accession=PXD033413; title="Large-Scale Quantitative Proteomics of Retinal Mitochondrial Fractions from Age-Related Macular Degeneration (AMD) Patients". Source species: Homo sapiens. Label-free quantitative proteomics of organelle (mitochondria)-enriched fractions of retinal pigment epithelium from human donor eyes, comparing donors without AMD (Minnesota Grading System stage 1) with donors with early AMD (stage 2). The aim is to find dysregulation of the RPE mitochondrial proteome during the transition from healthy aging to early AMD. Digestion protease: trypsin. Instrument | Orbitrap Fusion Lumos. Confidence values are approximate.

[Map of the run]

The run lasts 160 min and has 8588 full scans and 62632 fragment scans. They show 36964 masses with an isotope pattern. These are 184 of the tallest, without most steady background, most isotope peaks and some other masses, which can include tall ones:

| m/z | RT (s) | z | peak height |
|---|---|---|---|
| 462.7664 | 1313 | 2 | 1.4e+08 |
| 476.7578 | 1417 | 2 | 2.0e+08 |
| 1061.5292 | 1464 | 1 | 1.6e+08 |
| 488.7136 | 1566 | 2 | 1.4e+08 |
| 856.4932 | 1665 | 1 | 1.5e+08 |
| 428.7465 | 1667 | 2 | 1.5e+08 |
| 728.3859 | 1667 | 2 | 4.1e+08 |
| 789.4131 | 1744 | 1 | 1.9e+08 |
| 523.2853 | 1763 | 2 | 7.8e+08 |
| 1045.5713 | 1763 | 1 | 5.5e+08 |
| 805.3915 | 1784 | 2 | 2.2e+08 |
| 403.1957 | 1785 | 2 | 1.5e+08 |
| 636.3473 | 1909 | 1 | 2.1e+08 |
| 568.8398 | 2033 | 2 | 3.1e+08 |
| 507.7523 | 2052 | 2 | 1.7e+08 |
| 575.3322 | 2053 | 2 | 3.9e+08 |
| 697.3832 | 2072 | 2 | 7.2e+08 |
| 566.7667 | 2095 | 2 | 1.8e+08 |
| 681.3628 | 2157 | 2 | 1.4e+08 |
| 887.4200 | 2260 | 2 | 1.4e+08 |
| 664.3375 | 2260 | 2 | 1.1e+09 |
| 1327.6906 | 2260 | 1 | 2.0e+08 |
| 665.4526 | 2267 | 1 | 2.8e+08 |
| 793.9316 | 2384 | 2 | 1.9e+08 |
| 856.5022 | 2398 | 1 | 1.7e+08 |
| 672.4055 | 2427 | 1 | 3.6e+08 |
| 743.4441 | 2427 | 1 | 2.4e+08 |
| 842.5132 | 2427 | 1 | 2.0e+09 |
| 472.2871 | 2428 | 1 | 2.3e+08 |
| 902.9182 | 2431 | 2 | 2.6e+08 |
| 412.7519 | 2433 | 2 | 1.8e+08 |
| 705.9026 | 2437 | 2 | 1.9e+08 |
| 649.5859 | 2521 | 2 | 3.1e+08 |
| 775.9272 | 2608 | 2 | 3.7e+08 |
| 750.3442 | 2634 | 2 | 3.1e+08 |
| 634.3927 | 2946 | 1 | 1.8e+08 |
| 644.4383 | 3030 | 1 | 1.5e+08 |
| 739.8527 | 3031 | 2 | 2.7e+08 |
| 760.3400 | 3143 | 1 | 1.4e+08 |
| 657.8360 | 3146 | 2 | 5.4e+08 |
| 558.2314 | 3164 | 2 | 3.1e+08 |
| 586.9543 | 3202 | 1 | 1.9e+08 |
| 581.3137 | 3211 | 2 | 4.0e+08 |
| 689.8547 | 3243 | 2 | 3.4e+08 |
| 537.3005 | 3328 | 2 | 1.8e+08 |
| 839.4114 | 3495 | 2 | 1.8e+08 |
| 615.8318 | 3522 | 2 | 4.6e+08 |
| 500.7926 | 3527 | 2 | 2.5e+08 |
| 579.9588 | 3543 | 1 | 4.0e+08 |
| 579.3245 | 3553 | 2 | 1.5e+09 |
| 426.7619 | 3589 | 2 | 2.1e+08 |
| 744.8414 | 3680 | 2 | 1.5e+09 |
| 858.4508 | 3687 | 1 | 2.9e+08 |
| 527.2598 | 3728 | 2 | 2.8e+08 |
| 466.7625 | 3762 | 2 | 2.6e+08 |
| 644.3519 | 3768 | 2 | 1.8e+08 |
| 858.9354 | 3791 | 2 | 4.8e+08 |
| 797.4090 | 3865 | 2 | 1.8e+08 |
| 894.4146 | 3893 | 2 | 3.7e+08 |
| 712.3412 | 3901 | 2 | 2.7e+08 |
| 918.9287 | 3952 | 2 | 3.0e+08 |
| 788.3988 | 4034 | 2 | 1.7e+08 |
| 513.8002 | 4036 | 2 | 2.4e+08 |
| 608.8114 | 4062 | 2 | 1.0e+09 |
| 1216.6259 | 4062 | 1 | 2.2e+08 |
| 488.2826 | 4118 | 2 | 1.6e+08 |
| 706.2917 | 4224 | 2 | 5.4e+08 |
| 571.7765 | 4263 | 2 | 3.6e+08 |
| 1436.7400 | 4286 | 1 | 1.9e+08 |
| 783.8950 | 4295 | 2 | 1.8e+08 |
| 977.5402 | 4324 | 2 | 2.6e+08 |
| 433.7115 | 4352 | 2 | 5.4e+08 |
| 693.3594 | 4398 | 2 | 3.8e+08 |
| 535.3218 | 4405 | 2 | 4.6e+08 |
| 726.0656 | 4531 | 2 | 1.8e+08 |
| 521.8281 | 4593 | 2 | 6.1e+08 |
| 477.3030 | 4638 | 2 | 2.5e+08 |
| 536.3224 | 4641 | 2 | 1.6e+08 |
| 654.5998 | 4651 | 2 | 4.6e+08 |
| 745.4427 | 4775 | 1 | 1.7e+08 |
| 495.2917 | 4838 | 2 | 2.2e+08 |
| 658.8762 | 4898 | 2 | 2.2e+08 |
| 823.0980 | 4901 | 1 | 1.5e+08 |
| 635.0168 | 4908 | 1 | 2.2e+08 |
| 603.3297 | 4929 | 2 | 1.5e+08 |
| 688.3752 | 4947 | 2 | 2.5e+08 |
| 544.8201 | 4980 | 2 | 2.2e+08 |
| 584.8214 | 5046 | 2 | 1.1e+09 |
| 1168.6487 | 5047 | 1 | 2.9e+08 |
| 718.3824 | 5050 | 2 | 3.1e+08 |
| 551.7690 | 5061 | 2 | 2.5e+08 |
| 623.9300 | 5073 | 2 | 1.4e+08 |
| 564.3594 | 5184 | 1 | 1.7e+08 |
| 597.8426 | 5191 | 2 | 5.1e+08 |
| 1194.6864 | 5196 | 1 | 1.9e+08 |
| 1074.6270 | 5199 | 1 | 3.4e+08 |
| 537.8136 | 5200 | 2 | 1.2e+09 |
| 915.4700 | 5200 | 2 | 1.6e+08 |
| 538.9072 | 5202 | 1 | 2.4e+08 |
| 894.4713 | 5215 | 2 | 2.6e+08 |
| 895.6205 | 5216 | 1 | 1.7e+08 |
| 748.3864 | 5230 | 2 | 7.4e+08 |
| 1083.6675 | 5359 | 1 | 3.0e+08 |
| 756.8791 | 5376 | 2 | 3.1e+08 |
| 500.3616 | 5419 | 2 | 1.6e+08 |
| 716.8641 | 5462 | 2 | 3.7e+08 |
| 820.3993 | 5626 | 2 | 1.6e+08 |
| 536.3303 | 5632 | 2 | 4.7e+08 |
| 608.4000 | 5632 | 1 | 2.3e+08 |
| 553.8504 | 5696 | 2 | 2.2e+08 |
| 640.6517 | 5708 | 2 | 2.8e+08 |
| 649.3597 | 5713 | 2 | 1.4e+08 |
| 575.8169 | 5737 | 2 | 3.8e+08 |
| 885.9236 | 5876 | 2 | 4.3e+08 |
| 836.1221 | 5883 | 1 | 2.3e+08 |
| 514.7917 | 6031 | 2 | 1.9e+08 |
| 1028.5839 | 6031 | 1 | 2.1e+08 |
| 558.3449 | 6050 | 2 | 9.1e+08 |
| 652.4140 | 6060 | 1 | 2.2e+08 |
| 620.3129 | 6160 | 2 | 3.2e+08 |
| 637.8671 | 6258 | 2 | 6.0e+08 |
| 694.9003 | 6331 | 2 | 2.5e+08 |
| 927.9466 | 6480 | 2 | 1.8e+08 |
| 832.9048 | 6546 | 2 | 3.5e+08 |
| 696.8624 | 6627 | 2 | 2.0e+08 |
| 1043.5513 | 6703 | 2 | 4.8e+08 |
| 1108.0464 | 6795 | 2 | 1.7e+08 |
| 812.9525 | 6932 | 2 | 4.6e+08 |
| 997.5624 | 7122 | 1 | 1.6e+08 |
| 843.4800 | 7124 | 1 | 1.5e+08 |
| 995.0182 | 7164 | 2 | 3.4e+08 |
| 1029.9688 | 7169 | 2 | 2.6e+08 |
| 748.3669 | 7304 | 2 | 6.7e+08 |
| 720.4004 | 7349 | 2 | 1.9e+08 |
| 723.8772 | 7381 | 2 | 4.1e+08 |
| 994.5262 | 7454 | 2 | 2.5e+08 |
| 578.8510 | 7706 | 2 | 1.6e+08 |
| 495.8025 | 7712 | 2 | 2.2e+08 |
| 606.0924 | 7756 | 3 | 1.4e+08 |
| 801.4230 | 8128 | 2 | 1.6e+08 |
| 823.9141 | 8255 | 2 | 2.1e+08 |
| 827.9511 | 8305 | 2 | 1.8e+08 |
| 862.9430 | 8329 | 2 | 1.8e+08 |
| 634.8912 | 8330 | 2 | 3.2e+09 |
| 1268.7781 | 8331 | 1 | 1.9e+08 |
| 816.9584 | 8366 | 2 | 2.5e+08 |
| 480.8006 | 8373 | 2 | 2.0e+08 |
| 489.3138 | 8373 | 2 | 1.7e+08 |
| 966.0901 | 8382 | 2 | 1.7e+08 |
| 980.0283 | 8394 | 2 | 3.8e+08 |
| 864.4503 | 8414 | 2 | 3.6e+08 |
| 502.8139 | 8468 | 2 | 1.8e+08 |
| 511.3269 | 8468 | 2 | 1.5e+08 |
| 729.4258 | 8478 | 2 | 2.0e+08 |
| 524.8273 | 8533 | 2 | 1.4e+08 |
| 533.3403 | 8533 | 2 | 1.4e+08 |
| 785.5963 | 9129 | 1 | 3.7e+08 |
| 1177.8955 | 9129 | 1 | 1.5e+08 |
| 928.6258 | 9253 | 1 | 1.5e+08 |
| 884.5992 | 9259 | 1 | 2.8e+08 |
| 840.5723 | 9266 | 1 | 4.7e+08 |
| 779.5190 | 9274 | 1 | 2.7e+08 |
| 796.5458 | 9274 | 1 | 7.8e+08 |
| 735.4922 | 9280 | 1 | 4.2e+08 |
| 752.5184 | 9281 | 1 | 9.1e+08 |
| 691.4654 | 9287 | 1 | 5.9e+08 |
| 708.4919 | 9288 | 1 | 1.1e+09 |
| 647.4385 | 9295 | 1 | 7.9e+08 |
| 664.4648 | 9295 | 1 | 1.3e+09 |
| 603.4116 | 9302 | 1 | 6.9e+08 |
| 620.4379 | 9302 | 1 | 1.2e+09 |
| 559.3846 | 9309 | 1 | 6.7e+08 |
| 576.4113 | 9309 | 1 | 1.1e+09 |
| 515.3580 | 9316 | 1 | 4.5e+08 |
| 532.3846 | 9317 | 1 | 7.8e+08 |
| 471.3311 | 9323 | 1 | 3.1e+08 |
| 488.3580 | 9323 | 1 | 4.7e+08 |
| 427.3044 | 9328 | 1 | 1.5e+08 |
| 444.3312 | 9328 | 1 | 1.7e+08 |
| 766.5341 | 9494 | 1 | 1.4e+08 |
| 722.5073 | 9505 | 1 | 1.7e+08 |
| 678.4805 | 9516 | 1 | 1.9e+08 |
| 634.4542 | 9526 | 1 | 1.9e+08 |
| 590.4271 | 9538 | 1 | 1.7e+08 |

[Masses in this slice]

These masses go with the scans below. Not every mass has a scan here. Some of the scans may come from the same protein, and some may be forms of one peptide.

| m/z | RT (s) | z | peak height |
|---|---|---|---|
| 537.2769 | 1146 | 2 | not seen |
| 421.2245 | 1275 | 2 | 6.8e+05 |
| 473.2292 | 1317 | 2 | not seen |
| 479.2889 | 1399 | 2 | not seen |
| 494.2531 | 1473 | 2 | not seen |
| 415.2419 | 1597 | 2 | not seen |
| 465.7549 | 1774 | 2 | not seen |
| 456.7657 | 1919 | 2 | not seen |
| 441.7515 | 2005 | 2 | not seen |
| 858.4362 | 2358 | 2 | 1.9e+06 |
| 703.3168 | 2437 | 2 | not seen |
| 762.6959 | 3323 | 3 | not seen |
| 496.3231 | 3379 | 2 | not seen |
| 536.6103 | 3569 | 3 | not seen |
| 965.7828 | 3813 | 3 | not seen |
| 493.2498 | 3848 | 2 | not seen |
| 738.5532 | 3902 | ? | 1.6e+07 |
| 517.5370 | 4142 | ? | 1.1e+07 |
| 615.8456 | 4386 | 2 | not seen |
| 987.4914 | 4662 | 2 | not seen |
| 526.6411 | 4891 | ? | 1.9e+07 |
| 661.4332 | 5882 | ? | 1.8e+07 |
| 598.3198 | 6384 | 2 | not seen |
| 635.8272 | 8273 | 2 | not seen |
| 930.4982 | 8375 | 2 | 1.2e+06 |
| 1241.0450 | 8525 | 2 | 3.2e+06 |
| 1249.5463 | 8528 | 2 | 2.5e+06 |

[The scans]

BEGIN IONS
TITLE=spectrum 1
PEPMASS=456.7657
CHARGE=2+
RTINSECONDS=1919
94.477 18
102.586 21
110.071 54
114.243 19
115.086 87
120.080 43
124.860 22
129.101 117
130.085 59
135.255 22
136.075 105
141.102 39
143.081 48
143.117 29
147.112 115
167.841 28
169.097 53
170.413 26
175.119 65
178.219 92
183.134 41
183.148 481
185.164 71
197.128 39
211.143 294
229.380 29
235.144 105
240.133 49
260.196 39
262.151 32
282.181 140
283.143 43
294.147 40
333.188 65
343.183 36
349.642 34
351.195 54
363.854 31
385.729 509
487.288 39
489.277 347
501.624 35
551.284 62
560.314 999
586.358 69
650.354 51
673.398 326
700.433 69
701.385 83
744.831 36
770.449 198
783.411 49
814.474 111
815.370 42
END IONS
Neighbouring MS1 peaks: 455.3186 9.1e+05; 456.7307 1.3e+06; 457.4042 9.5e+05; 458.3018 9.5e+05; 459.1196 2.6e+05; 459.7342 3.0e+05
Best hit: AAPLAGVASR
Probability correct: 0.99
Matched peaks:
mz,ion
560.31,y6
385.73,y8++
183.15,int PL-CO
489.28,y5
673.40,y7
211.14,int PL
770.45,y8
282.18,int APL
115.09,a2
175.12,y1
333.19,y3
169.10,int AP
240.13,b3
143.08,b2
141.10,int AP-CO
262.15,y2

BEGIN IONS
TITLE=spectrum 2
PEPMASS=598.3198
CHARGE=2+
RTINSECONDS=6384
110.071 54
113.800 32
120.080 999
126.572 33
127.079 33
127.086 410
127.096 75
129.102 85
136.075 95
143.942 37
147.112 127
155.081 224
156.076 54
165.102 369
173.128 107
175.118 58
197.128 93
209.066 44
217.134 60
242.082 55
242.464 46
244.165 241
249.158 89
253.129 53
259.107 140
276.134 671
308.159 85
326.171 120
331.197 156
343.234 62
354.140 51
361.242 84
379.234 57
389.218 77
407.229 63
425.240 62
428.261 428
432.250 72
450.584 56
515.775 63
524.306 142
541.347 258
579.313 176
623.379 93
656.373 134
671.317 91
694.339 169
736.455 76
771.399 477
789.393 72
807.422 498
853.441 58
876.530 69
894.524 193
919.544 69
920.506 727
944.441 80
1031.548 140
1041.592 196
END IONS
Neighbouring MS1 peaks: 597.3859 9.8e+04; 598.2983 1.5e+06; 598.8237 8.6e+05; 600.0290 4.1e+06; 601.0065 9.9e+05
Best hit: FQILDFTSPK
Probability correct: 0.99
Matched peaks:
mz,ion
120.08,imm(F)
920.51,y8
276.13,b2
807.42,y7
244.17,y2
579.31,y5
694.34,y6
331.20,y3
1031.55,y9-NH3
259.11,b2-NH3
147.11,y1
129.10,y1-H2O
389.22,b3

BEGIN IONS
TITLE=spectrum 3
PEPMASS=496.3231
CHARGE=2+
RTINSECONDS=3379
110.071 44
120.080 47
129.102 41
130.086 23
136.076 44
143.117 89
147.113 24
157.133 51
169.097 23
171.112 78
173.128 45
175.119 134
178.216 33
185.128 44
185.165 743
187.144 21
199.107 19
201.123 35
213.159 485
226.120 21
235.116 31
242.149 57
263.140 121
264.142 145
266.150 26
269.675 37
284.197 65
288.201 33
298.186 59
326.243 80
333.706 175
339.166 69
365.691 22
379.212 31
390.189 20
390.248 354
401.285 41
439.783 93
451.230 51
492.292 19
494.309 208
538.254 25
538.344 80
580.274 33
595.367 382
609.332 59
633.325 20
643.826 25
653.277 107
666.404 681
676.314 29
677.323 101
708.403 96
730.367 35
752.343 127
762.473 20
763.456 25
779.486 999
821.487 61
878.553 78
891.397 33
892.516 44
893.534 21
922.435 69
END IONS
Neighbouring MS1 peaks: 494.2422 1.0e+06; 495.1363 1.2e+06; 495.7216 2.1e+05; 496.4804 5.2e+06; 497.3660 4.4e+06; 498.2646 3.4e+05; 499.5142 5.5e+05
Best hit: LVIAGHLLR
Probability correct: 0.99
Matched peaks:
mz,ion
779.49,y7
185.17,a2
666.40,y6
213.16,b2
595.37,y5
390.25,y7++
333.71,y6++
175.12,y1
439.78,y8++
538.34,y4
326.24,b3
878.55,y8
284.20,int VIA
298.19,y5++
242.15,int IAG
157.13,int IA-CO
185.13,int IA
110.07,imm(H)
401.29,y3
269.68,y4++
288.20,y2

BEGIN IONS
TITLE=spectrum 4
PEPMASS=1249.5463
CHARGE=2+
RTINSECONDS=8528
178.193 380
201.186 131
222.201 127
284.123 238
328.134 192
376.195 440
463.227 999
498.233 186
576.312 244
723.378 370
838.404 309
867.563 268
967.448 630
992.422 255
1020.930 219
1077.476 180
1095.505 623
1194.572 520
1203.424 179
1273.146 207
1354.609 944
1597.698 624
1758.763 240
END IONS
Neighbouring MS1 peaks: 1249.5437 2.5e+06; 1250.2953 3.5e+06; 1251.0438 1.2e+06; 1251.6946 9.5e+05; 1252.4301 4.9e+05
Best hit: C(cam)LALGPEC(cam)GWC(cam)VQEDFISGGSR
Probability correct: 0.99
Matched peaks:
mz,ion
463.23,y5
1354.61,y12
967.45,y9
1597.70,y14
1095.51,y10
1194.57,y11
376.20,y4
723.38,y7
838.40,y8
992.42,y17++
576.31,y6
284.12,int GPE
1020.93,y18++
1077.48,y19++

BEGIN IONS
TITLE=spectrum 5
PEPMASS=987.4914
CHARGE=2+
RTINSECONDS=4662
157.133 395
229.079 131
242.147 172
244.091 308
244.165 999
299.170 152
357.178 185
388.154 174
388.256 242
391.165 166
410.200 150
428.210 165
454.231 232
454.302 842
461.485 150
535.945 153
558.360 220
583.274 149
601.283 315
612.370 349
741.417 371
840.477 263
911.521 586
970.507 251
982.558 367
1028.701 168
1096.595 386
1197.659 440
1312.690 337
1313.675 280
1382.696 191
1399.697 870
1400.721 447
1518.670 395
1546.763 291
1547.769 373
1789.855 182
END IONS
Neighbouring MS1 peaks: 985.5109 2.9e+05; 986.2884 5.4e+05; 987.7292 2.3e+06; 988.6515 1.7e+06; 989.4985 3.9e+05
Best hit: AIGGEFSDTNAAVEGTPLPK
Probability correct: 0.99
Matched peaks:
mz,ion
244.17,y2
1399.70,y14
454.30,y4
911.52,y9
1197.66,y12
157.13,a2
1096.60,y11
1547.77,y15 iso1
741.42,y7
982.56,y10
612.37,y6
1312.69,y13
244.09,int GGE
1546.76,y15
840.48,y8
1382.70,y14-NH3
357.18,int IGGE
1789.86,y18
242.15,b3
428.21,b5
299.17,b4
410.20,b5-H2O

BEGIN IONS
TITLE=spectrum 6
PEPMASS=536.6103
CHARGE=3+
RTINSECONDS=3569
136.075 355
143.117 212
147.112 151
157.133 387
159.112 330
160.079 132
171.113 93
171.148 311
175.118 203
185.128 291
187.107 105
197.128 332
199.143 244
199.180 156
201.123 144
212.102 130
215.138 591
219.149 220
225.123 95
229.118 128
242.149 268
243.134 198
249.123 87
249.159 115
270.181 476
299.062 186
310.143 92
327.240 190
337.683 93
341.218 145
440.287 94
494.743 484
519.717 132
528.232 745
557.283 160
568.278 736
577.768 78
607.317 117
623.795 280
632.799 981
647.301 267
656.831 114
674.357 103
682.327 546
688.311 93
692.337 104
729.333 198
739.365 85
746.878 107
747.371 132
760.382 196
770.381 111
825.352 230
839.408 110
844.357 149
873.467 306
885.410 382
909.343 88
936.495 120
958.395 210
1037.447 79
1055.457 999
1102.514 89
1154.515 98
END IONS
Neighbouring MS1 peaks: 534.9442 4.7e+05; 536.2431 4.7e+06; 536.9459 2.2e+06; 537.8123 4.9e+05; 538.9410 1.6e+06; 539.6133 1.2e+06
Best hit: LAGIVVPNDGN(deam)C(cam)HLK
Probability correct: 0.95
Matched peaks:
mz,ion
1055.46,y9
528.23,y9++
270.18,int GIV
157.13,a2
185.13,b2
242.15,b3
958.40,y8
729.33,y6
557.28,y4
147.11,y1
844.36,y7
341.22,int AGIV
519.72,y9-NH3++
1154.52,y10
739.37,y14-NH3++
1037.45,y9-H2O
577.77,y10++

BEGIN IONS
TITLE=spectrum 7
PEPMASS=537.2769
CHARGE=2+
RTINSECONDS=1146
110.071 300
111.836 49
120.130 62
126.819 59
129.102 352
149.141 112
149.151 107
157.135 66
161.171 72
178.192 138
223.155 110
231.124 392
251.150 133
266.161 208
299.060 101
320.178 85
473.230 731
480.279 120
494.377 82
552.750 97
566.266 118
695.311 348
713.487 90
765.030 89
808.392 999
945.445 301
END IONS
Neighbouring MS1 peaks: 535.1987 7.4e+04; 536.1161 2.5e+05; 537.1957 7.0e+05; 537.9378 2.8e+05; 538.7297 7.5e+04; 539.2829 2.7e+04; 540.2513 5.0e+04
Best hit: KHLENNYR
Probability correct: 0.99
Matched peaks:
mz,ion
808.39,y6
473.23,y7++
695.31,y5
945.45,y7
110.07,imm(H)
266.16,b2
251.15,int HL
566.27,y4
223.16,int HL-CO

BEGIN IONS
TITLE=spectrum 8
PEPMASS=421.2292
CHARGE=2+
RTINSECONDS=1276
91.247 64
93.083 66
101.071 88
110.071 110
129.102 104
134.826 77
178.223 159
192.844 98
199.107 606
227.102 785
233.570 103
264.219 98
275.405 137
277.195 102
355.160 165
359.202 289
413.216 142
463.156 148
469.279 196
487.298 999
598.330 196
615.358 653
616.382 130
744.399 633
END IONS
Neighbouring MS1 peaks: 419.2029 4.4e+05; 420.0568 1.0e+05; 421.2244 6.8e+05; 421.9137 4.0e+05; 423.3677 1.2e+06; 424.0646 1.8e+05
Best hit: PEQPSRK
Probability correct: 0.90
Matched peaks:
mz,ion
487.30,y4
227.10,b2
615.36,y5
744.40,y6
199.11,a2
598.33,y5-NH3
355.16,b3
129.10,y1-H2O
101.07,imm(Q)

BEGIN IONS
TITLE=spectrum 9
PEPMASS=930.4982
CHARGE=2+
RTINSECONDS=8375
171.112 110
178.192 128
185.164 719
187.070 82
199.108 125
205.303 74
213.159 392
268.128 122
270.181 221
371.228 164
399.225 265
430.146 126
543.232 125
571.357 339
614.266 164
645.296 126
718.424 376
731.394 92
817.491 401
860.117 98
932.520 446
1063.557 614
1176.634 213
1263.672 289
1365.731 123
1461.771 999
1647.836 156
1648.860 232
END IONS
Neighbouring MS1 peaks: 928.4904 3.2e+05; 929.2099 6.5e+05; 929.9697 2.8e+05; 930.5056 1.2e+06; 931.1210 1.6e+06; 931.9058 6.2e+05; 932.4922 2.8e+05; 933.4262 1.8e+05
Best hit: VIGEPTSLMDVFPTVVR
Probability correct: 0.99
Matched peaks:
mz,ion
1461.77,y13
185.16,a2
1063.56,y9
932.52,y8
817.49,y7
213.16,b2
718.42,y6
571.36,y5
1263.67,y11
399.23,b4
270.18,b3
1176.63,y10
371.23,a4
1647.84,y15
199.11,int PT
171.11,int IG
731.39,y13++
187.07,int GE

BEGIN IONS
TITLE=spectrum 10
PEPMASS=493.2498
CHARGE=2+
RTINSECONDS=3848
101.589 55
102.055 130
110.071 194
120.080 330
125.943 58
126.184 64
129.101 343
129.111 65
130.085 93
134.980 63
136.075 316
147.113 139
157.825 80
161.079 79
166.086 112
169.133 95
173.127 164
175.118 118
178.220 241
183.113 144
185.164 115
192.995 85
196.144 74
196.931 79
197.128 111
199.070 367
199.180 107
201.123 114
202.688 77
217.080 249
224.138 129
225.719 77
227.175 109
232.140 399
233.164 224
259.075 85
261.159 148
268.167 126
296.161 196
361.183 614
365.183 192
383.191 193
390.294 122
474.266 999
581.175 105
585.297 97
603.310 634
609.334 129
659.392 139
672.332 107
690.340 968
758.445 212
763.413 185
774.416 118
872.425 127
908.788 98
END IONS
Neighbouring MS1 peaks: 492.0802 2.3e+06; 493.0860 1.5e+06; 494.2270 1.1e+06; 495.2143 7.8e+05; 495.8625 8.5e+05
Best hit: (pyro)-QALSEIEGR
Probability correct: 0.99
Matched peaks:
mz,ion
474.27,y4
690.34,y6
603.31,y5
361.18,y3
232.14,y2
199.07,int SE-H2O
217.08,int SE
296.16,b3
383.19,b4
365.18,b4-H2O
173.13,int LS-CO
183.11,int LS-H2O
102.06,imm(E)
268.17,a3
175.12,y1
201.12,int LS
672.33,y6-H2O
585.30,y5-H2O

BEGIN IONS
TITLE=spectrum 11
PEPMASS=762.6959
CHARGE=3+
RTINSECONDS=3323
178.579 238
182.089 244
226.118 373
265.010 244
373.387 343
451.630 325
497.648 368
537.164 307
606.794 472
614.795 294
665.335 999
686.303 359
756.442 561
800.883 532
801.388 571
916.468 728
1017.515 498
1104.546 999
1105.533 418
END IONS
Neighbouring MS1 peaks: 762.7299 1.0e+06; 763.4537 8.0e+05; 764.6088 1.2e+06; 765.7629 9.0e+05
Best hit: GQQESGVSPSPQSTC(cam)GGLLSGPR
Probability correct: 0.90
Matched peaks:
mz,ion
665.34,y13++
1104.55,y11
916.47,y9
801.39,y16++ iso1
756.44,y8
800.88,y16++
1017.52,y10
226.12,int PQ
686.30,b7

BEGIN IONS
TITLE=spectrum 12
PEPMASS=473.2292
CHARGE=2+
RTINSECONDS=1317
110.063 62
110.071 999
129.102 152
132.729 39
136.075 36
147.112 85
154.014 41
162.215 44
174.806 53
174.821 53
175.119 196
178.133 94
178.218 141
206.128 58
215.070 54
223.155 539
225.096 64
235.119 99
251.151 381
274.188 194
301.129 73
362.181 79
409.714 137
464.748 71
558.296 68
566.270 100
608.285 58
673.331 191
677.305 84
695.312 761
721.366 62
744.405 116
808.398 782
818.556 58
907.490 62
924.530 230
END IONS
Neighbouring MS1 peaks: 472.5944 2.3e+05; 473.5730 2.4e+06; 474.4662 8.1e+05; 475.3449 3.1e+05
Compared with scan 7, this peptide measures about 128.10 Da lighter. Shared peaks include that scan's y4, y5 and y6.
Best hit: HLENNYR
Probability correct: 0.99
Matched peaks:
mz,ion
110.07,imm(H)
808.40,y6
695.31,y5
223.16,a2
251.15,b2
175.12,y1
566.27,y4
677.31,y5-H2O
362.18,b3-H2O
608.29,b5
136.08,imm(Y)

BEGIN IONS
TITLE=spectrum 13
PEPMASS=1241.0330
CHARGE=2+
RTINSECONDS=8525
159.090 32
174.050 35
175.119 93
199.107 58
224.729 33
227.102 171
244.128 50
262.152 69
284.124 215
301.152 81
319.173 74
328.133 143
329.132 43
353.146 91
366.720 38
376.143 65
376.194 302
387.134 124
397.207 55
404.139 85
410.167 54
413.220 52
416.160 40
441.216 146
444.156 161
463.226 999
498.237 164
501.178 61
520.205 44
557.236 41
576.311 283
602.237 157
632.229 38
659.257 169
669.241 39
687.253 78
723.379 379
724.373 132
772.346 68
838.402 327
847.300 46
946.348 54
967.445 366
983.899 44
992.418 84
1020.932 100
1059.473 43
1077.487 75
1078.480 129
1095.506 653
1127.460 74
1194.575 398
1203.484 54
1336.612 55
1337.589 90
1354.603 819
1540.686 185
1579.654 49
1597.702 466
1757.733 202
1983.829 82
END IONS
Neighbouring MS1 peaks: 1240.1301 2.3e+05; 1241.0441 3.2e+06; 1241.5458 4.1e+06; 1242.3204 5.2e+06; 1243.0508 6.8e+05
Relative to scan 4, this peptide measures about 17.03 Da lighter. Shared peaks include scan 4's y8, y9, y10, y11, y12, y14, y17++ and y18++.
Best hit: C(pyrocam)LALGPEC(cam)GWC(cam)VQEDFISGGSR
Probability correct: 0.70
Matched peaks:
mz,ion
463.23,y5
1354.60,y12
1095.51,y10
1597.70,y14
1194.58,y11
723.38,y7
967.45,y9
838.40,y8
376.19,y4
576.31,y6
284.12,int GPE
1757.73,y15
1540.69,y13
227.10,int PE
498.24,b5
444.16,int GPEC(cam)
441.22,b4
328.13,b3
1078.48,y10-NH3
387.13,int PEC(cam)
1020.93,y18++
175.12,y1
1337.59,y12-NH3
404.14,int C(cam)GW
992.42,y17++
1983.83,y17
319.17,y3
1127.46,b10
262.15,y2
199.11,int PE-CO
397.21,int LGPE
413.22,a4
983.90,y17-NH3++
520.21,int QEDF
159.09,imm(W)

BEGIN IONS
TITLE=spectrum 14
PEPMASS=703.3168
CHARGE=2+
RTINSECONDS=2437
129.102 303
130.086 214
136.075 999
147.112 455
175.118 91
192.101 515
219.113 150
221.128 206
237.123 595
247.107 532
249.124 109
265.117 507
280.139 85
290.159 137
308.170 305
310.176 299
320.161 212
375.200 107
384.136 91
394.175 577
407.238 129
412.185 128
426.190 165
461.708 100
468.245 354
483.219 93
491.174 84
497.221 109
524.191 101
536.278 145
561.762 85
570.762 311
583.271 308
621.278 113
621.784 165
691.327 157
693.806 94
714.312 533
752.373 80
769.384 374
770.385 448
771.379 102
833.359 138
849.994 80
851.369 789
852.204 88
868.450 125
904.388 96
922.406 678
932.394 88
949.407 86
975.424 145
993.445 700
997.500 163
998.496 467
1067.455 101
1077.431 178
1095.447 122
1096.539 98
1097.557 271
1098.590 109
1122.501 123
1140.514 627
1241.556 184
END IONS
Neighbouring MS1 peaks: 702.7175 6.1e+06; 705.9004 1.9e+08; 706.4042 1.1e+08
Best hit: no reliable match
Some peaks fit a peptide that may have been co-isolated: YTFAAHMDGTYK (2+, m/z 702.81): y1 147.11, b2 265.12, y2 310.18, b3 412.19, y4 468.25, y5 583.27, y6 714.31, y7 851.37, y8 922.41, y9 993.45, y10 1140.51, y11 1241.56

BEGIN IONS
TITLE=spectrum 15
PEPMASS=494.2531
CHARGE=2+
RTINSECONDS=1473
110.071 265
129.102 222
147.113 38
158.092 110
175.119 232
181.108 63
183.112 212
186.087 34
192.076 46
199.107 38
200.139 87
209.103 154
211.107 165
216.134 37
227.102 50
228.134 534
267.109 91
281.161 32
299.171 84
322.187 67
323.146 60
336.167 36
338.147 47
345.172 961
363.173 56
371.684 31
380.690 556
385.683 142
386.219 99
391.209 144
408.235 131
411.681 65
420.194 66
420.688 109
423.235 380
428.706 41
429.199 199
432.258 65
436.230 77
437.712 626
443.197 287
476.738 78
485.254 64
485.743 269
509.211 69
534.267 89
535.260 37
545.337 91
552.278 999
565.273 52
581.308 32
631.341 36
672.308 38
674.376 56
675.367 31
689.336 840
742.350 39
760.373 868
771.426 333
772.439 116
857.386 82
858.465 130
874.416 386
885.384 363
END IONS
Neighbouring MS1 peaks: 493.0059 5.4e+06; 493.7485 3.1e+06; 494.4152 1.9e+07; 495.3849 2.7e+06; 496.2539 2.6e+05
Best hit: LNAHETFR
Probability correct: 0.99
Matched peaks:
mz,ion
552.28,y4
345.17,y5++
760.37,y6
689.34,y5
437.71,y7++
380.69,y6++
228.13,b2
874.42,y7
423.24,y3
485.74,p-NH3++
110.07,imm(H)
175.12,y1
429.20,y7-NH3++
211.11,b2-NH3
209.10,int AH
408.24,a4
158.09,y1-NH3
267.11,int HE
534.27,y4-H2O
200.14,a2
299.17,b3
857.39,y7-NH3
436.23,b4
322.19,y2
181.11,int AH-CO
323.15,int NAH
565.27,b5
338.15,int AHE
428.71,y7-H2O++
672.31,y5-NH3
336.17,y5-H2O++
186.09,int NA
281.16,b3-H2O
371.68,y6-H2O++

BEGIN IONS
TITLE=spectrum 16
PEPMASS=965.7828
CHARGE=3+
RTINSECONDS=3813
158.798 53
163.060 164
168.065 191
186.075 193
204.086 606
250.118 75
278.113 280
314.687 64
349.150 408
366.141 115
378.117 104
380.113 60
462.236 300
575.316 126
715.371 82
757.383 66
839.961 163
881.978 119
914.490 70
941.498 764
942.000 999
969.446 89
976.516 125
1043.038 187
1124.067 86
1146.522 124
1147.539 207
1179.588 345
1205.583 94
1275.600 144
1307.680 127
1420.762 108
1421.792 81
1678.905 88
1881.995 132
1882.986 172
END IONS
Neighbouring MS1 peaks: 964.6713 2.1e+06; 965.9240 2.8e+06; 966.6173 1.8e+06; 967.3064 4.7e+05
Best hit: NYAIIKPIGFN(HexNAc2Hex5)ETAK
Probability correct: 0.90
Matched peaks:
mz,ion
942.00,Y1++ iso1
941.50,Y1++
204.09,HexNAc oxonium
349.15,b3
462.24,b4
278.11,b2
186.08,HexNAc-H2O oxonium
168.07,HexNAc-2H2O oxonium
1043.04,Y2++
1882.99,Y1 iso1
839.96,Y0++
1882.00,Y1
575.32,b5
976.52,y9
366.14,HexHexNAc oxonium
1678.91,Y0
1124.07,Y3++
250.12,a2

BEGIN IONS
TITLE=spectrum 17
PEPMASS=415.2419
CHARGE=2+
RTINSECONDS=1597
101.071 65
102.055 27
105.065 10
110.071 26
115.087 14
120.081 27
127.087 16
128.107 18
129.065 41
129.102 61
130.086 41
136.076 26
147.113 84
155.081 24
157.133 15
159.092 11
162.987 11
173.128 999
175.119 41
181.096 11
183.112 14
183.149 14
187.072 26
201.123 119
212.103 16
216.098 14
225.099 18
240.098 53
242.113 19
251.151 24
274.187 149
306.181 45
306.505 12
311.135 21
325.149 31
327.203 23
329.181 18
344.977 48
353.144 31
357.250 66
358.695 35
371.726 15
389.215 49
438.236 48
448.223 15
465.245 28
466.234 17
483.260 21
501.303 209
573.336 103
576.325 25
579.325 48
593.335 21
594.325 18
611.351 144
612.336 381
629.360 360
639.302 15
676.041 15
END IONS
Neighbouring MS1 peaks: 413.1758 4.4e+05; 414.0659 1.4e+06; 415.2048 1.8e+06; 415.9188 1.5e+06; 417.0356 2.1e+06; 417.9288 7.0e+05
Best hit: SIQSGPLK
Probability correct: 0.95
Matched peaks:
mz,ion
173.13,a2
612.34,y6-NH3
629.36,y6
501.30,y5
611.35,y6-H2O
201.12,b2
147.11,y1
357.25,y3
101.07,imm(Q)
129.10,y1-H2O
306.18,y6-H2O++
130.09,y1-NH3
155.08,int GP
242.11,int SGP
329.18,b3
127.09,int GP-CO
371.73,y7++
216.10,int QS
183.11,b2-H2O

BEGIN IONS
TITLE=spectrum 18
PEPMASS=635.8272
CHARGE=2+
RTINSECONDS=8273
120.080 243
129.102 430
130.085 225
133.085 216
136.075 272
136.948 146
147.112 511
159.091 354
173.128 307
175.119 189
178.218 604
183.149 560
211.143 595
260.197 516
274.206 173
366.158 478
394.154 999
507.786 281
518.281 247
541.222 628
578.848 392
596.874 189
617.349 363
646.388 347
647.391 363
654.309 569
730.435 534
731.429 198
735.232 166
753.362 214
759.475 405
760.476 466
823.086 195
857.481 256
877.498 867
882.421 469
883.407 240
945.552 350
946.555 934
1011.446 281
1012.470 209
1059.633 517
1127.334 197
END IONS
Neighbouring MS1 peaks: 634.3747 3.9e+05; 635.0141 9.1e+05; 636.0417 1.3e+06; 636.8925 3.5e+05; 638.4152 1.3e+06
Best hit: C(pyrocam)LHFLVEELK
Probability correct: 0.75
Matched peaks:
mz,ion
394.15,b3
877.50,y7
541.22,b4
654.31,b5
730.44,y6
260.20,y2
147.11,y1
366.16,a3
882.42,b7
129.10,y1-H2O
617.35,y5
1011.45,b8
507.79,y8++
518.28,y4
120.08,imm(F)
130.09,y1-NH3
753.36,b6

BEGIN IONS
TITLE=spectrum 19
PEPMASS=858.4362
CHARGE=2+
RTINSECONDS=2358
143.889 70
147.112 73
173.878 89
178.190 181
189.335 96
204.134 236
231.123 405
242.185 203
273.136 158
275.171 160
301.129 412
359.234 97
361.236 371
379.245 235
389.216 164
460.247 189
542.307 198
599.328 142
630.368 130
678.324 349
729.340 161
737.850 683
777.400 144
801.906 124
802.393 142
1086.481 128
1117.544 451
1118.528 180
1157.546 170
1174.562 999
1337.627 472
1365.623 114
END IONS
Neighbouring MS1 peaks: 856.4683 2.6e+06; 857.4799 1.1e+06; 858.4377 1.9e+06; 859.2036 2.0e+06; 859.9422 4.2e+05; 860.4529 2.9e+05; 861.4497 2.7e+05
Best hit: LKHYGPGWVSMANAGK
Probability correct: 0.99
Matched peaks:
mz,ion
1174.56,y12
737.85,y14++
1337.63,y13
1117.54,y11
301.13,int HY
361.24,b3-H2O
678.32,y7
204.13,y2
379.25,b3
242.19,b2
542.31,b4
460.25,y5
1157.55,y12-NH3
389.22,y4
729.34,y14-NH3++
275.17,y3
273.14,int HY-CO
777.40,y8
599.33,b5
801.91,y15++
147.11,y1

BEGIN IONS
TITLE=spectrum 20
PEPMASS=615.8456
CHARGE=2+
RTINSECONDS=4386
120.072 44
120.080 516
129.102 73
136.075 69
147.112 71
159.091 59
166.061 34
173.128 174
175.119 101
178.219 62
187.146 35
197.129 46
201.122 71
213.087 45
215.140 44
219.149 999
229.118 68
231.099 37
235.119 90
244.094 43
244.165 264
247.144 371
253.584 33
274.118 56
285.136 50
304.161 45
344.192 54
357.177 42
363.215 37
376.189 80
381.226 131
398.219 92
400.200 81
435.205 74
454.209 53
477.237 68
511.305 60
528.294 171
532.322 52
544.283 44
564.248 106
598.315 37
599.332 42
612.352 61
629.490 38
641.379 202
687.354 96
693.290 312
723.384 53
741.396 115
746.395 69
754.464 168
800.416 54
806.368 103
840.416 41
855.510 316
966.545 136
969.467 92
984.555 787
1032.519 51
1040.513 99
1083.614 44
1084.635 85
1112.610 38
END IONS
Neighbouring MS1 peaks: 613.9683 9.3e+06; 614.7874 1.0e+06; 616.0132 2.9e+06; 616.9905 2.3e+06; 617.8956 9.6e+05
Best hit: FVETLIFHPK
Probability correct: 0.99
Matched peaks:
mz,ion
219.15,a2
984.56,y8
120.08,imm(F)
247.14,b2
855.51,y7
244.17,y2
641.38,y5
528.29,y4
754.46,y6
966.55,y8-H2O
381.23,y3
398.22,int IFH
235.12,int HP
376.19,b3
129.10,y1-H2O
147.11,y1
201.12,int VE-CO
229.12,int VE
477.24,b4
511.31,int LIFH
285.14,int FH
197.13,int TL-H2O
213.09,int ET-H2O
215.14,int TL
1083.61,y9
231.10,int ET
363.22,y3-H2O
187.15,int TL-CO

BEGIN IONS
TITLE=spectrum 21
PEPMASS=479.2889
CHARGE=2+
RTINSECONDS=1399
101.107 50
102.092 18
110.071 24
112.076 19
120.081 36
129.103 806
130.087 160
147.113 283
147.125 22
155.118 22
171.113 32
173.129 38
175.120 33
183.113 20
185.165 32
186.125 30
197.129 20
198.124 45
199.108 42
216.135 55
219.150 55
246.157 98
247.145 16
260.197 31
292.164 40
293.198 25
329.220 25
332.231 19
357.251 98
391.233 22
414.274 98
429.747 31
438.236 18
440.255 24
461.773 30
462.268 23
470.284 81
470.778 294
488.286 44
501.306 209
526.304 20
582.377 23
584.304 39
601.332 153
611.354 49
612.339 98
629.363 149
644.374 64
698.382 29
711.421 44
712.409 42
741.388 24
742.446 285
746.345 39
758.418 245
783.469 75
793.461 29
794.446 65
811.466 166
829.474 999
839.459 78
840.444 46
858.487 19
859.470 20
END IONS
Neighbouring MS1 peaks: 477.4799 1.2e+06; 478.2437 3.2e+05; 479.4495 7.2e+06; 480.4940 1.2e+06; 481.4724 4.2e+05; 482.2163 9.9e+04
Against scan 17, this peptide measures about 128.09 Da heavier. The peaks in common include that scan's y1, y3, y5 and y6. Moved by the same mass: that scan's b2 to 329.22 (b3 here).
Best hit: KSIQSGPLK
Probability correct: 0.99
Matched peaks:
mz,ion
829.47,y8
129.10,y1-H2O
470.78,p-NH3++
742.45,y7
147.11,y1
501.31,y5
811.47,b8
130.09,y1-NH3
601.33,b6
629.36,y6
612.34,y6-NH3
357.25,y3
414.27,y4
470.28,p-H2O++
783.47,a8
794.45,b8-NH3
216.14,b2
101.11,a1
611.35,y6-H2O
198.12,b2-H2O
199.11,b2-NH3
292.16,b6-H2O++
584.30,b6-NH3
260.20,y2
793.46,b8-H2O
698.38,b7
329.22,b3
440.26,b4-NH3
526.30,b5-H2O
Looks chimeric with: VFEHIGKK (2+, m/z 479.28): b2 247.15, y3 332.23, y5 582.38, y6 711.42, y7 858.49

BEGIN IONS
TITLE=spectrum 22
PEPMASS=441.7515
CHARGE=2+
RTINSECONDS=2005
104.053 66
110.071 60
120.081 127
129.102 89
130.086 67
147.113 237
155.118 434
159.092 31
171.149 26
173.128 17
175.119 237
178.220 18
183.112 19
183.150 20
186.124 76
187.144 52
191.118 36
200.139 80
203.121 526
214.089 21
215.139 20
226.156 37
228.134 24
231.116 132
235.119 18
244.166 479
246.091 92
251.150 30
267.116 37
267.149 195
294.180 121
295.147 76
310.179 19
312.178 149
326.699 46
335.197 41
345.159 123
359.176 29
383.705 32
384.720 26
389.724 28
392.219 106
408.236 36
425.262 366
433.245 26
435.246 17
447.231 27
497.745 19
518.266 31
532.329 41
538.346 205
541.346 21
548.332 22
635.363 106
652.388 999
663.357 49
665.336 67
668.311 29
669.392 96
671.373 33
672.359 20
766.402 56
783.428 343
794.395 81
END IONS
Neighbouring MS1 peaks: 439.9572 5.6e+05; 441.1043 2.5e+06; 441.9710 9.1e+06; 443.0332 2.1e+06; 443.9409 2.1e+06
Best hit: VMNILHR
Probability correct: 0.99
Matched peaks:
mz,ion
652.39,y5
203.12,a2
425.26,y3
783.43,y6
175.12,y1
538.35,y4
312.18,y2
231.12,b2
345.16,b3
392.22,y6++
635.36,y5-NH3
246.09,int MN
200.14,int NI-CO
104.05,imm(M)
110.07,imm(H)
766.40,y6-NH3
326.70,y5++
408.24,y3-NH3
383.71,y6-NH3++
251.15,int LH
359.18,int MNI
228.13,int NI

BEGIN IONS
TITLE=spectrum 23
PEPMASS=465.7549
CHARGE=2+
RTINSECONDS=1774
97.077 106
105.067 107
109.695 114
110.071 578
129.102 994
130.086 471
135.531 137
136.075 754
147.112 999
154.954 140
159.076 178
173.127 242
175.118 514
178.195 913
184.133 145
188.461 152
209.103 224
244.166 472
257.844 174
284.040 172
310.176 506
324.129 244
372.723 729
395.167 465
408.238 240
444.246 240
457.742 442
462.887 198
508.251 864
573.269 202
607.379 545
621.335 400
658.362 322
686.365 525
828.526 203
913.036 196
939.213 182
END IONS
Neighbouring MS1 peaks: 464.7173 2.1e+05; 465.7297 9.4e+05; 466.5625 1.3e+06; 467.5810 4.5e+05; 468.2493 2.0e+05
Best hit: DAHALIYK
Probability correct: 0.99
Matched peaks:
mz,ion
147.11,y1
129.10,y1-H2O
508.25,b5
136.08,imm(Y)
372.72,y6++
110.07,imm(H)
607.38,y5
310.18,y2
130.09,y1-NH3
395.17,b4
621.34,b6
324.13,b3
408.24,y7++
209.10,int AH
159.08,a2

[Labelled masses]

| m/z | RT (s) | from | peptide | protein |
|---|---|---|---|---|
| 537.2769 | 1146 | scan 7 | KHLENNYR | LPGAT1 |
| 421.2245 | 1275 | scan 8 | PEQPSRK | TGOLN2 |
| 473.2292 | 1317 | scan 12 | HLENNYR | LPGAT1 |
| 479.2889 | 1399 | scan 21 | KSIQSGPLK | IMMT |
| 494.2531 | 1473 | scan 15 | LNAHETFR | ITGB8 |
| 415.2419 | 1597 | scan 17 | SIQSGPLK | IMMT |
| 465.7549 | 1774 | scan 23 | DAHALIYK | MRPL39 |
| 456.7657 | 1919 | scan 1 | AAPLAGVASR | SORCS2 |
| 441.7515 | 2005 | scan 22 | VMNILHR | NDUFS1 |
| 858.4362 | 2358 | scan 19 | LKHYGPGWVSMANAGK | PPIB |
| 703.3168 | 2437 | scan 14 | no label | - |
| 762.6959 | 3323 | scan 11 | GQQESGVSPSPQSTC(cam)GGLLSGPR | MFRP |
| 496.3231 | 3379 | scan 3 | LVIAGHLLR | ACADS |
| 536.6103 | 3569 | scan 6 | LAGIVVPNDGN(deam)C(cam)HLK | ITGB8 |
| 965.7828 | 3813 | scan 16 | NYAIIKPIGFN(HexNAc2Hex5)ETAK | ITGB8 |
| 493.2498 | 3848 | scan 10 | (pyro)-QALSEIEGR | STX3 |
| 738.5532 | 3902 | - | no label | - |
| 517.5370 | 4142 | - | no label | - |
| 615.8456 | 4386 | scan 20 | FVETLIFHPK | SORCS2 |
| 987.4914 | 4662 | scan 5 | AIGGEFSDTNAAVEGTPLPK | TACC1 |
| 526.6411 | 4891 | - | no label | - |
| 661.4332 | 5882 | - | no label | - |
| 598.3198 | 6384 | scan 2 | FQILDFTSPK | MRPL1 |
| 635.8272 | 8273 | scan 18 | C(pyrocam)LHFLVEELK (uncertain) | MFN1, if the peptide is right |
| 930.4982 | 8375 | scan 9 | VIGEPTSLMDVFPTVVR | ARSL |
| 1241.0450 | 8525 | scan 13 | C(pyrocam)LALGPEC(cam)GWC(cam)VQEDFISGGSR (uncertain) | ITGB8, if the peptide is right |
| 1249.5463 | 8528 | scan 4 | C(cam)LALGPEC(cam)GWC(cam)VQEDFISGGSR | ITGB8 |

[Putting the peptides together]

- Scans 1 and 20: 2 peptides of VPS10 domain-containing receptor SorCS2 (SORCS2, Q96PQ0). These scans cover residues 120-129 and 249-258 of its 1159 residues.
- Scans 4, 6, 15 and 16: 4 peptides of Integrin beta-8 (ITGB8, P26012). These scans cover residues 58-79, 296-310, 446-460 and 759-766 of its 769 residues. Scan 13 may belong here too.
- Scans 7 and 12: 2 peptides of Acyl-CoA:lysophosphatidylglycerol acyltransferase 1 (LPGAT1, Q92604). These scans cover residues 165-172 of its 370 residues.
- Scans 17 and 21: 2 peptides of MICOS complex subunit MIC60 (IMMT, Q16891). These scans cover residues 102-110 of its 758 residues.